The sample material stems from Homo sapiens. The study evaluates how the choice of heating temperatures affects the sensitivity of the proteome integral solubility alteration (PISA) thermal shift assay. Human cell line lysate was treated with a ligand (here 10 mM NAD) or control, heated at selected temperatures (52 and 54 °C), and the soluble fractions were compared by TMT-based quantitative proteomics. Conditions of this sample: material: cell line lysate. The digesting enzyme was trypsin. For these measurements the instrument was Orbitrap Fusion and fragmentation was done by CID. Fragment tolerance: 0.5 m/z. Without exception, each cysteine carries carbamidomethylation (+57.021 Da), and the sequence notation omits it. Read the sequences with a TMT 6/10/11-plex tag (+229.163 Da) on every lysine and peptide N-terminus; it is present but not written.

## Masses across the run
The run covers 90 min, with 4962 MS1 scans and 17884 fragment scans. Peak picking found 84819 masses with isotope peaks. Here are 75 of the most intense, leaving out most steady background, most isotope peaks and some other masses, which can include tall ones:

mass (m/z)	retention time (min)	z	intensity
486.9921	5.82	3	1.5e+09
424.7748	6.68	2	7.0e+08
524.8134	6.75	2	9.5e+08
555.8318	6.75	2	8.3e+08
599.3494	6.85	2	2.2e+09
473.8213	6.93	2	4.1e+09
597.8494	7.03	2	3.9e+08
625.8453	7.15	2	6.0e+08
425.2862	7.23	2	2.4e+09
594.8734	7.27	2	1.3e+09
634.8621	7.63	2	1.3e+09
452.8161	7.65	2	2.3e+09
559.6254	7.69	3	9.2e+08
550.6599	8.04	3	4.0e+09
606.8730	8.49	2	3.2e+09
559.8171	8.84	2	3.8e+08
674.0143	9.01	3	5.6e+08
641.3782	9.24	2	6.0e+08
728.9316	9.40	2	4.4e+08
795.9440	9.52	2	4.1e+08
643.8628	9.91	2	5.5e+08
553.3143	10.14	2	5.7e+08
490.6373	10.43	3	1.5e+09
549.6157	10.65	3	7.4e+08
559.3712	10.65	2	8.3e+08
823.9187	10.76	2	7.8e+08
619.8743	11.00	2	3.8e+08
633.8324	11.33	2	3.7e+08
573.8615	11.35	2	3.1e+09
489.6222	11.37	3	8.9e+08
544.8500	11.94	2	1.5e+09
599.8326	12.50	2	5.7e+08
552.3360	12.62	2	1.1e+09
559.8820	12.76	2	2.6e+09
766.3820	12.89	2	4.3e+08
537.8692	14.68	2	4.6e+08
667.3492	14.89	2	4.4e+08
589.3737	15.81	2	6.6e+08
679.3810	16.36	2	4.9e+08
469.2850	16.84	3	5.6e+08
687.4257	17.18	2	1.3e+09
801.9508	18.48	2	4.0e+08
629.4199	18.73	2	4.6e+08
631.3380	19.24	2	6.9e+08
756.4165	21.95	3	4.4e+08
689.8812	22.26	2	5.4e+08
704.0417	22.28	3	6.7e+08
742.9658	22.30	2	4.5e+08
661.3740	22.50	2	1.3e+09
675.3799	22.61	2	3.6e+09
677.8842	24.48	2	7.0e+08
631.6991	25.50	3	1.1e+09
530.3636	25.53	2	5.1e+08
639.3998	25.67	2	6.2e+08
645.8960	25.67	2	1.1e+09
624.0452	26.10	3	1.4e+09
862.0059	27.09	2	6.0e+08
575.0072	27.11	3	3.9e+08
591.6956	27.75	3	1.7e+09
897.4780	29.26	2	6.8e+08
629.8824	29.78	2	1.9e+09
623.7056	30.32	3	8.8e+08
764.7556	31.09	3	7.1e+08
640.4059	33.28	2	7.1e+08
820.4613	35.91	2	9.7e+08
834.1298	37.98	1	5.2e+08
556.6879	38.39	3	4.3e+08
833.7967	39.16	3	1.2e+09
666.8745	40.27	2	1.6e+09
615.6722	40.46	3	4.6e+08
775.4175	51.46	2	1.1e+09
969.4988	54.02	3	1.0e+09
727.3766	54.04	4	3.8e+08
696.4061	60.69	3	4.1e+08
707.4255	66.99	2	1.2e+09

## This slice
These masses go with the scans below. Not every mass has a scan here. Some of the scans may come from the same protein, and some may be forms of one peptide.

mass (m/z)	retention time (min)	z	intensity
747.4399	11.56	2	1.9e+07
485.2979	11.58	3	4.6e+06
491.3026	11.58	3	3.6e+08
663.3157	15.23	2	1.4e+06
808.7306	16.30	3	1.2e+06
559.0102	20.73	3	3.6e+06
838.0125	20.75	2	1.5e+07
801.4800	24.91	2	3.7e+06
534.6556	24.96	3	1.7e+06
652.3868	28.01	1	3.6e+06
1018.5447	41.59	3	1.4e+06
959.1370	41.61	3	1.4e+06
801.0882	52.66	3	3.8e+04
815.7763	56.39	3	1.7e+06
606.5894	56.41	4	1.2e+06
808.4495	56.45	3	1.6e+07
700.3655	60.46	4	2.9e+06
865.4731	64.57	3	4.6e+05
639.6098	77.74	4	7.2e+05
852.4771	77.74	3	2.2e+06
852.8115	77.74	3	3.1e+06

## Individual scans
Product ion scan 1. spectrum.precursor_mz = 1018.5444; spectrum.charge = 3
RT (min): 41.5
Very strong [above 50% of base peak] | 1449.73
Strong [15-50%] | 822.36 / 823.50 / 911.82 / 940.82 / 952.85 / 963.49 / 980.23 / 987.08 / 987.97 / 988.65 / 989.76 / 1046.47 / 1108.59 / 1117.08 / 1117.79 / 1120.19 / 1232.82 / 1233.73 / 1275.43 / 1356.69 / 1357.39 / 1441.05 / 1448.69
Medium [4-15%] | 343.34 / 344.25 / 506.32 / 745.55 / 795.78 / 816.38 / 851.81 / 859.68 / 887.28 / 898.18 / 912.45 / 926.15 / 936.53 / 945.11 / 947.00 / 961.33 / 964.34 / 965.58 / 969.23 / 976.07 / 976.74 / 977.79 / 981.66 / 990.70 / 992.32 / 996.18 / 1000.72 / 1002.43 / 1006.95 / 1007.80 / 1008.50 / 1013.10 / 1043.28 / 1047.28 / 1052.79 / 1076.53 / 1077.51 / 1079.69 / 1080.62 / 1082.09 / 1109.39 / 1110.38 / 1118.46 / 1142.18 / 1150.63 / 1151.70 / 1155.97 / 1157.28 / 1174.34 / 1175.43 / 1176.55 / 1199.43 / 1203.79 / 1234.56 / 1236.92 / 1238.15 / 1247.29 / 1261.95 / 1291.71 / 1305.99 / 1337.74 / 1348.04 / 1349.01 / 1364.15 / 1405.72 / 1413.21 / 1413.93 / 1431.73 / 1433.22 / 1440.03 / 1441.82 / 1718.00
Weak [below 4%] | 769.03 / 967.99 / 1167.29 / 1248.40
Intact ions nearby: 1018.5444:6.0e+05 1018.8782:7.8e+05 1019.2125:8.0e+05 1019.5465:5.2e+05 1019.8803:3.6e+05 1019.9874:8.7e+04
Assignment: LYGSGDQEAWQKGVLFASGQNLAR 0.99
Source protein: Cytosol aminopeptidase (LAP3, P28838)
Ion assignments:
- 1117.08: y18²⁺
- 989.76: b14²⁺
- 822.36: b6
- 1356.69: y23²⁺
- 911.82: b12²⁺
- 952.85: y15²⁺
- 1232.82: y12
- 1046.47: b15²⁺
- 963.49: y9
- 1079.69: b8
- 795.78: y13²⁺
- 745.55: y7
- 964.34: y9 isotope
- 816.38: y8
- 1076.53: y10
- 506.32: b2
- 1080.62: b8 isotope
- 859.68: y14²⁺
- 1150.63: b9
- 343.34: b1
- 1077.51: y10 isotope
- 1151.70: b9 isotope
- 1174.34: y19²⁺
- 1052.79: y17²⁺
- 1718.00: y14

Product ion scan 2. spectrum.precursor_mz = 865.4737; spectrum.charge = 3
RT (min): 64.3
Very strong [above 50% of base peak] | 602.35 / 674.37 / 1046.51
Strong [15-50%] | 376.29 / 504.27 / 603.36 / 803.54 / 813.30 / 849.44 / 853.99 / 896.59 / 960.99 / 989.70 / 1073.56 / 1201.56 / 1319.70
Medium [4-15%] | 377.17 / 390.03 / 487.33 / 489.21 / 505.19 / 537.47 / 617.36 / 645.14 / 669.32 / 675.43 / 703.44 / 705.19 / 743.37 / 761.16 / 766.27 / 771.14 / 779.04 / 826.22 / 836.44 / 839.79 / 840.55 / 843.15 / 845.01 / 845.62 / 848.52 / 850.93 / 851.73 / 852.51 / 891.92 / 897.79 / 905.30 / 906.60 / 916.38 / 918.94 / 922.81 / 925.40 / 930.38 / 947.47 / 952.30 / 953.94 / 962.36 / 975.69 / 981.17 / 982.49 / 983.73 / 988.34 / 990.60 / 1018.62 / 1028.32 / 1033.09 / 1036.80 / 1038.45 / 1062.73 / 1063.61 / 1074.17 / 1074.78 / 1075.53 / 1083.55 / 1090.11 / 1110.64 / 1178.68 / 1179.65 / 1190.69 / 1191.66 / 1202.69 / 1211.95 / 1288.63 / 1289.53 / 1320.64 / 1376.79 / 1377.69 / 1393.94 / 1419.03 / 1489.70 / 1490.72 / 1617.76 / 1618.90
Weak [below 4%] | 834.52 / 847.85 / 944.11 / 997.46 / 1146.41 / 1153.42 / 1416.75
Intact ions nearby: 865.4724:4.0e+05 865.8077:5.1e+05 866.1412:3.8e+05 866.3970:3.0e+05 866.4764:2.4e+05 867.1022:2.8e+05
Assignment: CVIPNFIQSQDFLEGLQK 0.99
Source protein: Prolyl 3-hydroxylase OGFOD1 (OGFOD1, Q8N543)
Ion assignments:
- 602.35: b3
- 1046.51: b16²⁺ or y7-NH3
- 674.37: y4
- 504.27: y2
- 960.99: b14²⁺
- 989.70: b15²⁺
- 376.29: y1
- 803.54: y5
- 896.59: b13²⁺
- 603.36: b3 isotope
- 1201.56: b8
- 1073.56: b7
- 813.30: b5
- 505.19: y2 isotope
- 675.43: y4 isotope
- 891.92: y13²⁺
- 1202.69: b8 isotope
- 487.33: y2-NH3
- 839.79: b12²⁺
- 617.36: y3
- 489.21: b2
- 377.17: y1 isotope
- 1288.63: b9
- 1178.68: y8
- 1416.75: b10

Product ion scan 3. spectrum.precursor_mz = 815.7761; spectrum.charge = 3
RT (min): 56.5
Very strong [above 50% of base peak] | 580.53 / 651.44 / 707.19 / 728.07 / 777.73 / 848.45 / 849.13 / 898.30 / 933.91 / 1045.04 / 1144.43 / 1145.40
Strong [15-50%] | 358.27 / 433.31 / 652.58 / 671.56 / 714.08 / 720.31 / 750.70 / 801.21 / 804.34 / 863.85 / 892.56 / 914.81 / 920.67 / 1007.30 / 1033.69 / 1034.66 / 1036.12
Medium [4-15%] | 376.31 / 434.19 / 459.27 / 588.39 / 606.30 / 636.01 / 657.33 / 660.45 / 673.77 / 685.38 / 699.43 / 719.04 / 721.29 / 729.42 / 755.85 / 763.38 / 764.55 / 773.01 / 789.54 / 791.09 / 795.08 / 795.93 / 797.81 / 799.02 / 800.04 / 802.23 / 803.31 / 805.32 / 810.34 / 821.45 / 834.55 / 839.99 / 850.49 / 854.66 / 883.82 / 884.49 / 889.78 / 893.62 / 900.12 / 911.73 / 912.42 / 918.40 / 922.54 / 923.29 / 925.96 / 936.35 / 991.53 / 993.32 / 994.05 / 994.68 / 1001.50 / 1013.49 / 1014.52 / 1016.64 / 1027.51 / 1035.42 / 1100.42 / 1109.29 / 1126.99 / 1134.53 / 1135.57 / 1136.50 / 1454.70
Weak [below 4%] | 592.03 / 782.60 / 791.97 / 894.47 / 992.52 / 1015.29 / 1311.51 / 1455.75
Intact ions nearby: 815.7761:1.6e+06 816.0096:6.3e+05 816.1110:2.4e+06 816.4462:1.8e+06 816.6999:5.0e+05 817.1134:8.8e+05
Assignment: no peptide assigned

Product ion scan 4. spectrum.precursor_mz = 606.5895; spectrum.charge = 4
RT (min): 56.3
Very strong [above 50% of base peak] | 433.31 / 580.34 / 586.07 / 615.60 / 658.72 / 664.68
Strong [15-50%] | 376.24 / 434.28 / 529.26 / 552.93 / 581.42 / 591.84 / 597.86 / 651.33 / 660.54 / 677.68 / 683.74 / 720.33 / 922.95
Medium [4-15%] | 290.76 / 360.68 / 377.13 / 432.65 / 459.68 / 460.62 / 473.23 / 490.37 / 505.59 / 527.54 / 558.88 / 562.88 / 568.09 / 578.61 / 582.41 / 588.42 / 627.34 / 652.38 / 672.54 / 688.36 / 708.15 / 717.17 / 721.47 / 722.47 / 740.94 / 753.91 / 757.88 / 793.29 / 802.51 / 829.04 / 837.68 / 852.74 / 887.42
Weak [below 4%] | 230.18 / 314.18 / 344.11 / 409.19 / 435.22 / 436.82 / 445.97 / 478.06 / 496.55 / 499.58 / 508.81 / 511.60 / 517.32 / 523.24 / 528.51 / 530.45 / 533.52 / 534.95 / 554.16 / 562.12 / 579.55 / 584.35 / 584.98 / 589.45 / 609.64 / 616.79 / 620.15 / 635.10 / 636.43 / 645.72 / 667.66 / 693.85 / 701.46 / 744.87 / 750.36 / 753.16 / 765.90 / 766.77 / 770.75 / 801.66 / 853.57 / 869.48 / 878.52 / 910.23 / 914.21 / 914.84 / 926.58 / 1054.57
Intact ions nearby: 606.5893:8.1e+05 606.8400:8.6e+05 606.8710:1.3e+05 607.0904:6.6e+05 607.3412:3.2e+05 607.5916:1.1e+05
Assignment: QTFNPTDTNALVAAVAFGK 0.99
Source protein: Mediator of RNA polymerase II transcription subunit 8 (MED8, Q96G25)
Ion assignments:
- 433.31: y2
- 580.34: y3
- 552.93: y9²⁺
- 922.95: b16²⁺
- 376.24: y1
- 660.54: b10²⁺
- 434.28: y2 isotope
- 720.33: b4
- 581.42: y3 isotope
- 651.33: y4
- 459.68: b6²⁺
- 887.42: b15²⁺
- 837.68: b14²⁺
- 652.38: y4 isotope
- 377.13: y1 isotope
- 721.47: b4 isotope
- 750.36: y5

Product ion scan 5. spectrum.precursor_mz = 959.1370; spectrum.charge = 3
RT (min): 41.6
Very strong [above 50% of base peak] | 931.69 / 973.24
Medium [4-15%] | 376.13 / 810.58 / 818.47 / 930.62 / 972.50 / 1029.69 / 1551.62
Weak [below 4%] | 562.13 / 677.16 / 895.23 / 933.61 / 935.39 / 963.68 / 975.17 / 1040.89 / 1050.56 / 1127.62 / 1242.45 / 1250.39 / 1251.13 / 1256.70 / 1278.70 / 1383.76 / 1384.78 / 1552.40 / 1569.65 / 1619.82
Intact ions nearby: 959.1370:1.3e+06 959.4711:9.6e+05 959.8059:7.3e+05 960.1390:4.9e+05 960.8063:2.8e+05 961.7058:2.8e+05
Assignment: NYDPVLPPMPEDIDDEEDSVK 0.99
Source protein: MAGUK p55 subfamily member 7 (MPP7, Q5T2T1)
Ion assignments:
- 973.24: y15²⁺
- 931.69: b6
- 1029.69: y16²⁺
- 810.58: y12²⁺
- 818.47: b5
- 1256.70: b9
- 1619.82: y12
- 1278.70: y9
- 1050.56: y7

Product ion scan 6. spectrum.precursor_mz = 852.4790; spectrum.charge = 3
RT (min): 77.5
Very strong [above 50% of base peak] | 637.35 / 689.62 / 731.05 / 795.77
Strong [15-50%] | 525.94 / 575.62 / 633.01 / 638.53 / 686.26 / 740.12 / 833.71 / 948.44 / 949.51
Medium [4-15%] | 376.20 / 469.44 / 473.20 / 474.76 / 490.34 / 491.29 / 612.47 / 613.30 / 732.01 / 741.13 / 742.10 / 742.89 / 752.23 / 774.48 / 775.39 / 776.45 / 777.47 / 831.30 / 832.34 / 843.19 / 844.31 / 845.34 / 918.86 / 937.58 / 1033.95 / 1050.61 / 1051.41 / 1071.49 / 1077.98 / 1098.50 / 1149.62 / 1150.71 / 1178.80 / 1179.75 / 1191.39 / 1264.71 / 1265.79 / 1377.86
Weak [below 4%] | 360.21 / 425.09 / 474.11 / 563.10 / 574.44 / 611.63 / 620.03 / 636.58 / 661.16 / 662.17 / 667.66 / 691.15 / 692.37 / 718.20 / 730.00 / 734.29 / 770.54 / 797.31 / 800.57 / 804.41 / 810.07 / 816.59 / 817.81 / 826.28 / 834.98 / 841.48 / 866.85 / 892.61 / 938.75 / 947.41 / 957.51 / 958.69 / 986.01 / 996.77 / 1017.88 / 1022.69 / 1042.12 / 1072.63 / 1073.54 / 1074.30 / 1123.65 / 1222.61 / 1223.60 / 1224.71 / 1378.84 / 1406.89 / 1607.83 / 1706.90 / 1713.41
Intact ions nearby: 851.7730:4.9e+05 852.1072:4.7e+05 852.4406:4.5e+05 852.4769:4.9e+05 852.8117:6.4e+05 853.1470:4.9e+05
Assignment: NFAVIYLVDITEVPDFNK 0.99
Source protein: Thioredoxin-like protein 4A (TXNL4A, P83876)
Ion assignments:
- 795.77: b12-H2O²⁺
- 689.62: b10²⁺
- 731.05: b11-H2O²⁺
- 637.35: y3
- 575.62: b8²⁺
- 740.12: b11²⁺
- 525.94: b7²⁺
- 948.44: y6
- 638.53: y3 isotope
- 633.01: b9²⁺
- 949.51: y6 isotope
- 832.34: y5-NH3
- 1149.62: b8
- 774.48: b5
- 490.34: y2
- 1264.71: b9
- 376.20: y1
- 937.58: b6
- 1265.79: b9 isotope
- 1050.61: b7
- 1150.71: b8 isotope
- 474.76: y6²⁺
- 775.39: b5 isotope
- 1377.86: b10
- 1706.90: b13
- 938.75: b6 isotope
- 1378.84: b10 isotope
- 1607.83: b12
- 804.41: b12²⁺

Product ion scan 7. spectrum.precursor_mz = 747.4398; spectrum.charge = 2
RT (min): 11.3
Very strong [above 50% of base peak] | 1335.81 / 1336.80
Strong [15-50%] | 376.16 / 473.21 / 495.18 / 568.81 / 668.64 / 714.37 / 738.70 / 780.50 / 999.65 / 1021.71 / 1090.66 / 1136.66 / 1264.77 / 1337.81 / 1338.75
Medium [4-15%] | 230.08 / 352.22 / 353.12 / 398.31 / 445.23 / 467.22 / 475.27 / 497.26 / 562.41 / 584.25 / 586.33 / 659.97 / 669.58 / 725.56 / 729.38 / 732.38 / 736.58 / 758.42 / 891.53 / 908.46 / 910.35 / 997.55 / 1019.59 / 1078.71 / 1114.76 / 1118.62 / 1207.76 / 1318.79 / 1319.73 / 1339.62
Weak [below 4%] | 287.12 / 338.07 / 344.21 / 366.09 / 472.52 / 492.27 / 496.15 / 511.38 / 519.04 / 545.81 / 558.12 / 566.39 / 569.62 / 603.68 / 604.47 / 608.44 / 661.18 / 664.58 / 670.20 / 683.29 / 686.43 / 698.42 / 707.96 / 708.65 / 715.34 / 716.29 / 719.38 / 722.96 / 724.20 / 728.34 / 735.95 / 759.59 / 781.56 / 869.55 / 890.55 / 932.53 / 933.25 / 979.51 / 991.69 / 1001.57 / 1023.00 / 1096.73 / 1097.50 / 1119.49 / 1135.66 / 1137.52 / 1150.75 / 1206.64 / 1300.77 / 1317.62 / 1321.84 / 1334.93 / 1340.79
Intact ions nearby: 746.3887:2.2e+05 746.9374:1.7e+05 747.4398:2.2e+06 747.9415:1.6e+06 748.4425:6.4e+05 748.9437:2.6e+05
Assignment: no peptide assigned

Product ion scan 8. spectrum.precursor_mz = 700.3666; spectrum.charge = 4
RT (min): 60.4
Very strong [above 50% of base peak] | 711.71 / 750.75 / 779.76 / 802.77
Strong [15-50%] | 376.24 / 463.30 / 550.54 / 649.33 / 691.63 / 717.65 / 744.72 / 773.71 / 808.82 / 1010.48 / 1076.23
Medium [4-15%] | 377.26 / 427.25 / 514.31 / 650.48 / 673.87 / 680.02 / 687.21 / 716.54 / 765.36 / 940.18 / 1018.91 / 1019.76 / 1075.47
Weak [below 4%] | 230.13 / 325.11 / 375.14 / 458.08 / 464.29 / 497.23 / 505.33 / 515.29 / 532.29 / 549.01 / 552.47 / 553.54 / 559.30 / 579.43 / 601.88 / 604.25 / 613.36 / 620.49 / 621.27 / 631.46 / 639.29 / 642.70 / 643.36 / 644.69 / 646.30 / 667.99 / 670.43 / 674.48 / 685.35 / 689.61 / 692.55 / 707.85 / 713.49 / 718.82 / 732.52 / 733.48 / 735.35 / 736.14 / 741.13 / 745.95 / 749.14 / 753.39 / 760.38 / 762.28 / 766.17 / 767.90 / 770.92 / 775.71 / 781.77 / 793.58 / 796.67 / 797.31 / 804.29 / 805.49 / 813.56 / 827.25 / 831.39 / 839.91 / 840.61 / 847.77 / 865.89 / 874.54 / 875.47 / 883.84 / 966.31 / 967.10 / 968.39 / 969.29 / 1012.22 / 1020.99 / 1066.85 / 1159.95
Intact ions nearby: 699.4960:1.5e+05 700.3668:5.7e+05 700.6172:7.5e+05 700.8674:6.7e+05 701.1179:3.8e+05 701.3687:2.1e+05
Assignment: LDEHDFLGQFSCSLGTIVSSK 0.99
Source protein: Copine-2 (CPNE2, Q96FN4)
Ion assignments:
- 550.54: y3 or b7²⁺
- 1010.48: b16-H2O²⁺ or b16-NH3²⁺
- 376.24: y1
- 649.33: y4
- 463.30: y2
- 650.48: y4 isotope
- 716.54: b10²⁺
- 940.18: b14²⁺
- 377.26: y1 isotope
- 1075.47: b17²⁺
- 464.29: y2 isotope
- 532.29: y3-H2O
- 839.91: b12²⁺

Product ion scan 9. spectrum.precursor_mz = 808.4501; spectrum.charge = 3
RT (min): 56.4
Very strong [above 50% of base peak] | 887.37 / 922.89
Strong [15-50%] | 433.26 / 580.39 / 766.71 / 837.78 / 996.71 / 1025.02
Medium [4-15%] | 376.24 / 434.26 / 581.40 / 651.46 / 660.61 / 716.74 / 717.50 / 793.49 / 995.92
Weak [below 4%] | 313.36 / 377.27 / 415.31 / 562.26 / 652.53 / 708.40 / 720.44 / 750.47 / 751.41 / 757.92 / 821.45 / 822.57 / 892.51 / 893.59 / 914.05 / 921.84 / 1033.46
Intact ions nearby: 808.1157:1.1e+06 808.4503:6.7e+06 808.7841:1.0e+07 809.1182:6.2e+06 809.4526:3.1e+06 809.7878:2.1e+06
Same neutral mass as scan 4, in a different charge state and at about the same time. Shared peaks include scan 4's b14²⁺, b15²⁺, b16²⁺, y1, y2, y3, y4 and y5.
Assignment: QTFNPTDTNALVAAVAFGK 0.99
Source protein: Mediator of RNA polymerase II transcription subunit 8 (MED8, Q96G25)
Ion assignments:
- 922.89: b16²⁺
- 887.37: b15²⁺
- 837.78: b14²⁺
- 580.39: y3
- 433.26: y2
- 766.71: b12²⁺
- 651.46: y4
- 995.92: b17²⁺
- 376.24: y1
- 660.61: b10²⁺
- 581.40: y3 isotope
- 434.26: y2 isotope
- 716.74: b11²⁺
- 750.47: y5
- 652.53: y4 isotope
- 720.44: b4
- 892.51: y7
- 821.45: y6
- 1033.46: b7
- 751.41: y5 isotope
- 893.59: y7 isotope
- 377.27: y1 isotope
- 822.57: y6 isotope

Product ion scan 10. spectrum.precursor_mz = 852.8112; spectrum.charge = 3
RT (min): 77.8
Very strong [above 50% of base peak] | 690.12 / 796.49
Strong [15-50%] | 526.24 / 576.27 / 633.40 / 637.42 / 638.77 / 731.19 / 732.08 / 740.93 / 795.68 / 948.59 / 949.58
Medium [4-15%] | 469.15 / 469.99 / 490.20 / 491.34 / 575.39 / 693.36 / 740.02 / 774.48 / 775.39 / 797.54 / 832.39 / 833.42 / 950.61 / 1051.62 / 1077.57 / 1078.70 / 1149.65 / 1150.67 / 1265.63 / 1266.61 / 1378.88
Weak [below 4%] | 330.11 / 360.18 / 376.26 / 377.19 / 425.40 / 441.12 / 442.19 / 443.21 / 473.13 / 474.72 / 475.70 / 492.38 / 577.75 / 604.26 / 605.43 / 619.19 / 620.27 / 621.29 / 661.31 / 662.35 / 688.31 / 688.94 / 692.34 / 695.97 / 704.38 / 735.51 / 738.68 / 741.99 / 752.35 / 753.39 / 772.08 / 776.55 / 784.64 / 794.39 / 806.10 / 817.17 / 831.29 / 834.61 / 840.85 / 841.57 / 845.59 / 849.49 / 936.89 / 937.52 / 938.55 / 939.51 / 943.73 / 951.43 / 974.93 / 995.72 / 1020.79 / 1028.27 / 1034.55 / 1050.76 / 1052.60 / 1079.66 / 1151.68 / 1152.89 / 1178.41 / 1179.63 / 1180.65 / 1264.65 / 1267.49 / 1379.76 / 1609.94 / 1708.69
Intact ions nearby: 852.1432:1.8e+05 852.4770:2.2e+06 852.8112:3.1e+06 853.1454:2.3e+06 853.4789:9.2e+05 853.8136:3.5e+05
Assignment: NFAVIYLVDITEVPDFNK with an M+1 precursor 0.75; else N(+0.98)FAVIYLVDITEVPDFNK 0.20
A deamidated peptide is hard to tell from a heavier isotope of the unmodified one.
Source protein: Thioredoxin-like protein 4A (TXNL4A, P83876)
Ion assignments, assuming the first:
- 637.42: y3
- 795.68: b12-H2O²⁺
- 731.19: b11-H2O²⁺
- 526.24: b7²⁺
- 948.59: y6
- 575.39: b8²⁺
- 832.39: y5-NH3
- 740.02: b11²⁺
- 491.34: b2
- 774.48: b5
- 1149.65: b8
- 1077.57: y7
- 849.49: y5
- 752.35: y4
- 376.26: y1
- 1264.65: b9
- 1050.76: b7
- 425.40: y5²⁺
- 661.31: b4
- 492.38: b2 isotope
- 937.52: b6

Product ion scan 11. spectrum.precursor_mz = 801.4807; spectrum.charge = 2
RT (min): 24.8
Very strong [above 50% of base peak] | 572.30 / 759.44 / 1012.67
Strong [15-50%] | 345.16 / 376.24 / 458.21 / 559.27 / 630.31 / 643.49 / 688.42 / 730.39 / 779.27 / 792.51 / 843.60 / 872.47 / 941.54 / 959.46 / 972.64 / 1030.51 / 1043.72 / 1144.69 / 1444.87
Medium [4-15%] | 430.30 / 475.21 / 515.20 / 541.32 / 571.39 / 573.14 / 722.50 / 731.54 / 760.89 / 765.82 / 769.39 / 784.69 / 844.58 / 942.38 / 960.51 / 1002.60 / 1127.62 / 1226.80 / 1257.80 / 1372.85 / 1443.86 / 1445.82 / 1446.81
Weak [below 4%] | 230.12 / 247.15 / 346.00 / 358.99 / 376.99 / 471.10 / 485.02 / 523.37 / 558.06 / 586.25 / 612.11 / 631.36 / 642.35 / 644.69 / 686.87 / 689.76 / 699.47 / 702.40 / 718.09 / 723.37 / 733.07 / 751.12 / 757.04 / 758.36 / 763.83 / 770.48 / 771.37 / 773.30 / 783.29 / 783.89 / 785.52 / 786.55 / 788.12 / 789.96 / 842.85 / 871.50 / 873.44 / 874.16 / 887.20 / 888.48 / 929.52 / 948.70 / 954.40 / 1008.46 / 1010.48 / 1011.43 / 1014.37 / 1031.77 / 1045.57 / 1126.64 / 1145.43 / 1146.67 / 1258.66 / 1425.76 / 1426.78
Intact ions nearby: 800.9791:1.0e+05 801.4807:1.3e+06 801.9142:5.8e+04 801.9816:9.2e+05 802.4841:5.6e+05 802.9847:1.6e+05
Assignment: DITAELSAPVK 0.99
Source protein: Aftiphilin (AFTPH, Q6ULP2)
Ion assignments:
- 572.30: y3
- 759.44: b5
- 730.39: y5
- 872.47: b6
- 843.60: y6
- 959.46: b7
- 643.49: y4
- 376.24: y1
- 1030.51: b8
- 1144.69: y9
- 792.51: precursor-H2O²⁺
- 345.16: b1
- 1043.72: y8
- 972.64: y7
- 630.31: b4
- 941.54: b7-H2O
- 559.27: b3
- 458.21: b2
- 1257.80: y10
- 573.14: y3 isotope
- 1226.80: b10
- 731.54: y5 isotope
- 430.30: a2
- 960.51: b7 isotope
- 844.58: y6 isotope
- 942.38: b7-H2O isotope
- 475.21: y2
- 541.32: b3-H2O
- 873.44: b6 isotope
- 1258.66: y10 isotope
- 1126.64: y9-H2O
- 644.69: y4 isotope
- 631.36: b4 isotope

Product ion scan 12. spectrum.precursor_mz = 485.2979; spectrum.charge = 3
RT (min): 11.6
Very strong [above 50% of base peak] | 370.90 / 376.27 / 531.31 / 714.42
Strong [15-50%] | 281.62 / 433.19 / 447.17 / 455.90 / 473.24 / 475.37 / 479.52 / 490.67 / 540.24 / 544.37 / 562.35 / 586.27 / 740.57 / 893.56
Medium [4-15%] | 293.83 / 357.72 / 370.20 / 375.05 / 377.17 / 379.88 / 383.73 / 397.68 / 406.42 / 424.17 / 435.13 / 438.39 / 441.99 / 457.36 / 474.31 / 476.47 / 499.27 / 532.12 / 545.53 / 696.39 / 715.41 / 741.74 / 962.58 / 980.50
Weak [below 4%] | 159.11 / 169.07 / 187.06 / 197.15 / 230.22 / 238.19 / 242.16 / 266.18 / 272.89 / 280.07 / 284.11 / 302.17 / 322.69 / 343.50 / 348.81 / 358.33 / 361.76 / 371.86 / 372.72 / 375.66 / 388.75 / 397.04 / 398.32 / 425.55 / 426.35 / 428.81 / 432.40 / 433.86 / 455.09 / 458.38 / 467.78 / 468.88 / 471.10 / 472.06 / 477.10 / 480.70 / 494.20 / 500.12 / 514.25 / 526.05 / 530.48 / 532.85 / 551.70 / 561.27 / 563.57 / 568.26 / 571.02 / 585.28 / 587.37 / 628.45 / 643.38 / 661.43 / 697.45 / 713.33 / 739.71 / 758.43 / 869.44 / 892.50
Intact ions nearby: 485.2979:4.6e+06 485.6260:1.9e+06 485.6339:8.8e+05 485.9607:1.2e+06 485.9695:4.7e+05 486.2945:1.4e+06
Assignment: none found

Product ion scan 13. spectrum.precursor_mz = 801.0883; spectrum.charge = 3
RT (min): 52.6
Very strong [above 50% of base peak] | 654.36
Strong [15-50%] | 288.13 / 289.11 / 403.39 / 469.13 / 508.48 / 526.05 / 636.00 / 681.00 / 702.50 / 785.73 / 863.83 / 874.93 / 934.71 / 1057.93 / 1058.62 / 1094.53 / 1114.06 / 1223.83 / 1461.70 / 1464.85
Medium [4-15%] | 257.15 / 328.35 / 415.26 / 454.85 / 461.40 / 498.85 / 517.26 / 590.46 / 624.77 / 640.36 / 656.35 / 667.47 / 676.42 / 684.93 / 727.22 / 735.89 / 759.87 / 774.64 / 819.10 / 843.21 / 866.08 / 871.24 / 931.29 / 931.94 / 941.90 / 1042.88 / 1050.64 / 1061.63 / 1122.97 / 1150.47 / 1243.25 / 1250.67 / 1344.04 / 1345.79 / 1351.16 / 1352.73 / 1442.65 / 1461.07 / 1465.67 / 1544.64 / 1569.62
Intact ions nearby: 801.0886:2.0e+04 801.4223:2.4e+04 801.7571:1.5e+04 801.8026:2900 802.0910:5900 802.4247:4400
Assignment: SLSHPWLQEYQTWLDLR 0.99
Source protein: Serine/threonine-protein kinase D2 (PRKD2, Q9BZL6)
Ion assignments:
- 654.36: b9²⁺ or b4
- 1057.93: b15²⁺
- 874.93: y13²⁺
- 288.13: y2
- 1114.06: b16²⁺
- 1223.83: y9
- 702.50: y5
- 934.71: b13-H2O²⁺ or y14-NH3²⁺
- 1094.53: y8
- 1464.85: y11
- 403.39: y3
- 526.05: b7²⁺
- 735.89: b10²⁺
- 667.47: y10-H2O²⁺
- 727.22: b10-H2O²⁺
- 517.26: b3
- 676.42: y10²⁺
- 1050.64: b7
- 1465.67: y11 isotope

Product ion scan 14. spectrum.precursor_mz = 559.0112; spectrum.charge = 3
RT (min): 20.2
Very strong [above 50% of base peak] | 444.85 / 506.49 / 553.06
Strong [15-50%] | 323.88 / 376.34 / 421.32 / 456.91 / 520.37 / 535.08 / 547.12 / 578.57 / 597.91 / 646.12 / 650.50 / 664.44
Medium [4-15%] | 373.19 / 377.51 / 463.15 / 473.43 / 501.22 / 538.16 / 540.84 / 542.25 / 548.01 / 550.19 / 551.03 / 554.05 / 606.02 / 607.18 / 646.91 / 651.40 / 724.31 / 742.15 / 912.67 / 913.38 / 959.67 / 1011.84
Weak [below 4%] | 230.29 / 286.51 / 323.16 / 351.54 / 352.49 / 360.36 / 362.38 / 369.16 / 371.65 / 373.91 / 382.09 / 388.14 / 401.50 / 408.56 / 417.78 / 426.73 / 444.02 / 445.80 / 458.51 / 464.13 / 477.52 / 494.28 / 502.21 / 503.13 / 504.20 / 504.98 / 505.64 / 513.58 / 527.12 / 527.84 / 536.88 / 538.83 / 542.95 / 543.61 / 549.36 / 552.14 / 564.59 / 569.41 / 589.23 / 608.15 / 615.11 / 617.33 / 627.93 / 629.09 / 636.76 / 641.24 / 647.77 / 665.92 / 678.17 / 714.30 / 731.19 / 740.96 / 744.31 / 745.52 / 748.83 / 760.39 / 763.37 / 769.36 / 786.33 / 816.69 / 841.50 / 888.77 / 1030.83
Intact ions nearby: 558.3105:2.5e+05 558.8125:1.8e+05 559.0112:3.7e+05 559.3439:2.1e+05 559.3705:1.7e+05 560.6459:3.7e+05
Assignment: LQATVVAVGSGSK 0.99
Source protein: 10 kDa heat shock protein, mitochondrial (HSPE1, P61604)
Ion assignments:
- 553.06: precursor-H2O³⁺
- 506.49: b8²⁺
- 456.91: b7²⁺
- 376.34: y1
- 650.50: b12²⁺
- 535.08: b9²⁺
- 578.57: b10²⁺
- 421.32: b6²⁺
- 664.44: y5
- 597.91: b11-H2O²⁺
- 520.37: y3
- 463.15: y2
- 607.18: b11²⁺ or y4
- 542.25: b3
- 912.67: b7
- 377.51: y1 isotope
- 841.50: b6
- 417.78: y7²⁺
- 464.13: y2 isotope
- 763.37: y6

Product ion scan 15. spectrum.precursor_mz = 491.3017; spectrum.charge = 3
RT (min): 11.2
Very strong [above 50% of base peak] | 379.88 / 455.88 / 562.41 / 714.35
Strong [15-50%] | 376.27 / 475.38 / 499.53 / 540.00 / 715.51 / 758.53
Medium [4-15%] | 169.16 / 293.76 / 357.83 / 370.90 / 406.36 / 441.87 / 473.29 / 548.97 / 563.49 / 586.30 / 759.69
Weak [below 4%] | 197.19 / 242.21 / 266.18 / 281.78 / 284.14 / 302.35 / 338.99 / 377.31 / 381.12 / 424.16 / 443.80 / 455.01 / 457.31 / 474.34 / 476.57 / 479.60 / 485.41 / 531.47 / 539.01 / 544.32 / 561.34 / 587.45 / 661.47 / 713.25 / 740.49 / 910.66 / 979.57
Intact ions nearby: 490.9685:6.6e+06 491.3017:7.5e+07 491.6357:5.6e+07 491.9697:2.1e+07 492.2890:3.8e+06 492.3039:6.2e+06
Assignment: GGEIQPVSVK 0.99
Source protein: 10 kDa heat shock protein, mitochondrial (HSPE1, P61604)
Ion assignments:
- 379.88: y5²⁺
- 714.35: b5
- 562.41: y3
- 455.88: b7²⁺
- 540.00: b9-H2O²⁺
- 376.27: y1
- 758.53: y5
- 475.38: y2
- 715.51: b5 isotope
- 499.53: b8²⁺
- 548.97: b9²⁺
- 357.83: b5²⁺
- 406.36: b6²⁺
- 473.29: b3
- 370.90: y5-H2O²⁺
- 586.30: b4
- 563.49: y3 isotope
- 293.76: b4²⁺
- 759.69: y5 isotope
- 377.31: y1 isotope
- 476.57: y2 isotope
- 661.47: y4
- 443.80: y6²⁺
- 474.34: b3 isotope
- 587.45: b4 isotope

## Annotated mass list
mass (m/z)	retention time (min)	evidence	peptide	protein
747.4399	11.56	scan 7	unknown	-
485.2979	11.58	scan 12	unknown	-
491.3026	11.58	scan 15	GGEIQPVSVK	HSPE1
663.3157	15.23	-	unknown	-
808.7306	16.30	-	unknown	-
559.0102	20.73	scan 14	LQATVVAVGSGSK	HSPE1
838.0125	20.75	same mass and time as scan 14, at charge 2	LQATVVAVGSGSK	HSPE1
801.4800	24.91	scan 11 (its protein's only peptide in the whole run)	DITAELSAPVK	AFTPH (rests on one peptide)
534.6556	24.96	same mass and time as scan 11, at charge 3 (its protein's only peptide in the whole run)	DITAELSAPVK	AFTPH (rests on one peptide)
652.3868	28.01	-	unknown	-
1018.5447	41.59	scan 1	LYGSGDQEAWQKGVLFASGQNLAR	LAP3
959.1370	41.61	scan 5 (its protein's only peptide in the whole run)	NYDPVLPPMPEDIDDEEDSVK	MPP7 (rests on one peptide)
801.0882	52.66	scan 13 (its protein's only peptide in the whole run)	SLSHPWLQEYQTWLDLR	PRKD2 (rests on one peptide)
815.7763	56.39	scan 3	unknown	-
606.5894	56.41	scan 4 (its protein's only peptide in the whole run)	QTFNPTDTNALVAAVAFGK	MED8 (rests on one peptide)
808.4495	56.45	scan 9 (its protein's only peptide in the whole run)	QTFNPTDTNALVAAVAFGK	MED8 (rests on one peptide)
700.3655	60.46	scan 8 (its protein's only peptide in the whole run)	LDEHDFLGQFSCSLGTIVSSK	CPNE2 (rests on one peptide)
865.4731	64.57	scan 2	CVIPNFIQSQDFLEGLQK	OGFOD1
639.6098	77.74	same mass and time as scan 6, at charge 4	NFAVIYLVDITEVPDFNK	TXNL4A
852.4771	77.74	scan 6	NFAVIYLVDITEVPDFNK	TXNL4A
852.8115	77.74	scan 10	NFAVIYLVDITEVPDFNK with an M+1 precursor (uncertain)	TXNL4A

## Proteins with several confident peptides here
- Scans 14 and 15: 2 peptides of 10 kDa heat shock protein, mitochondrial (HSPE1, P61604). These scans cover residues 42-54 and 57-66 of its 102 residues.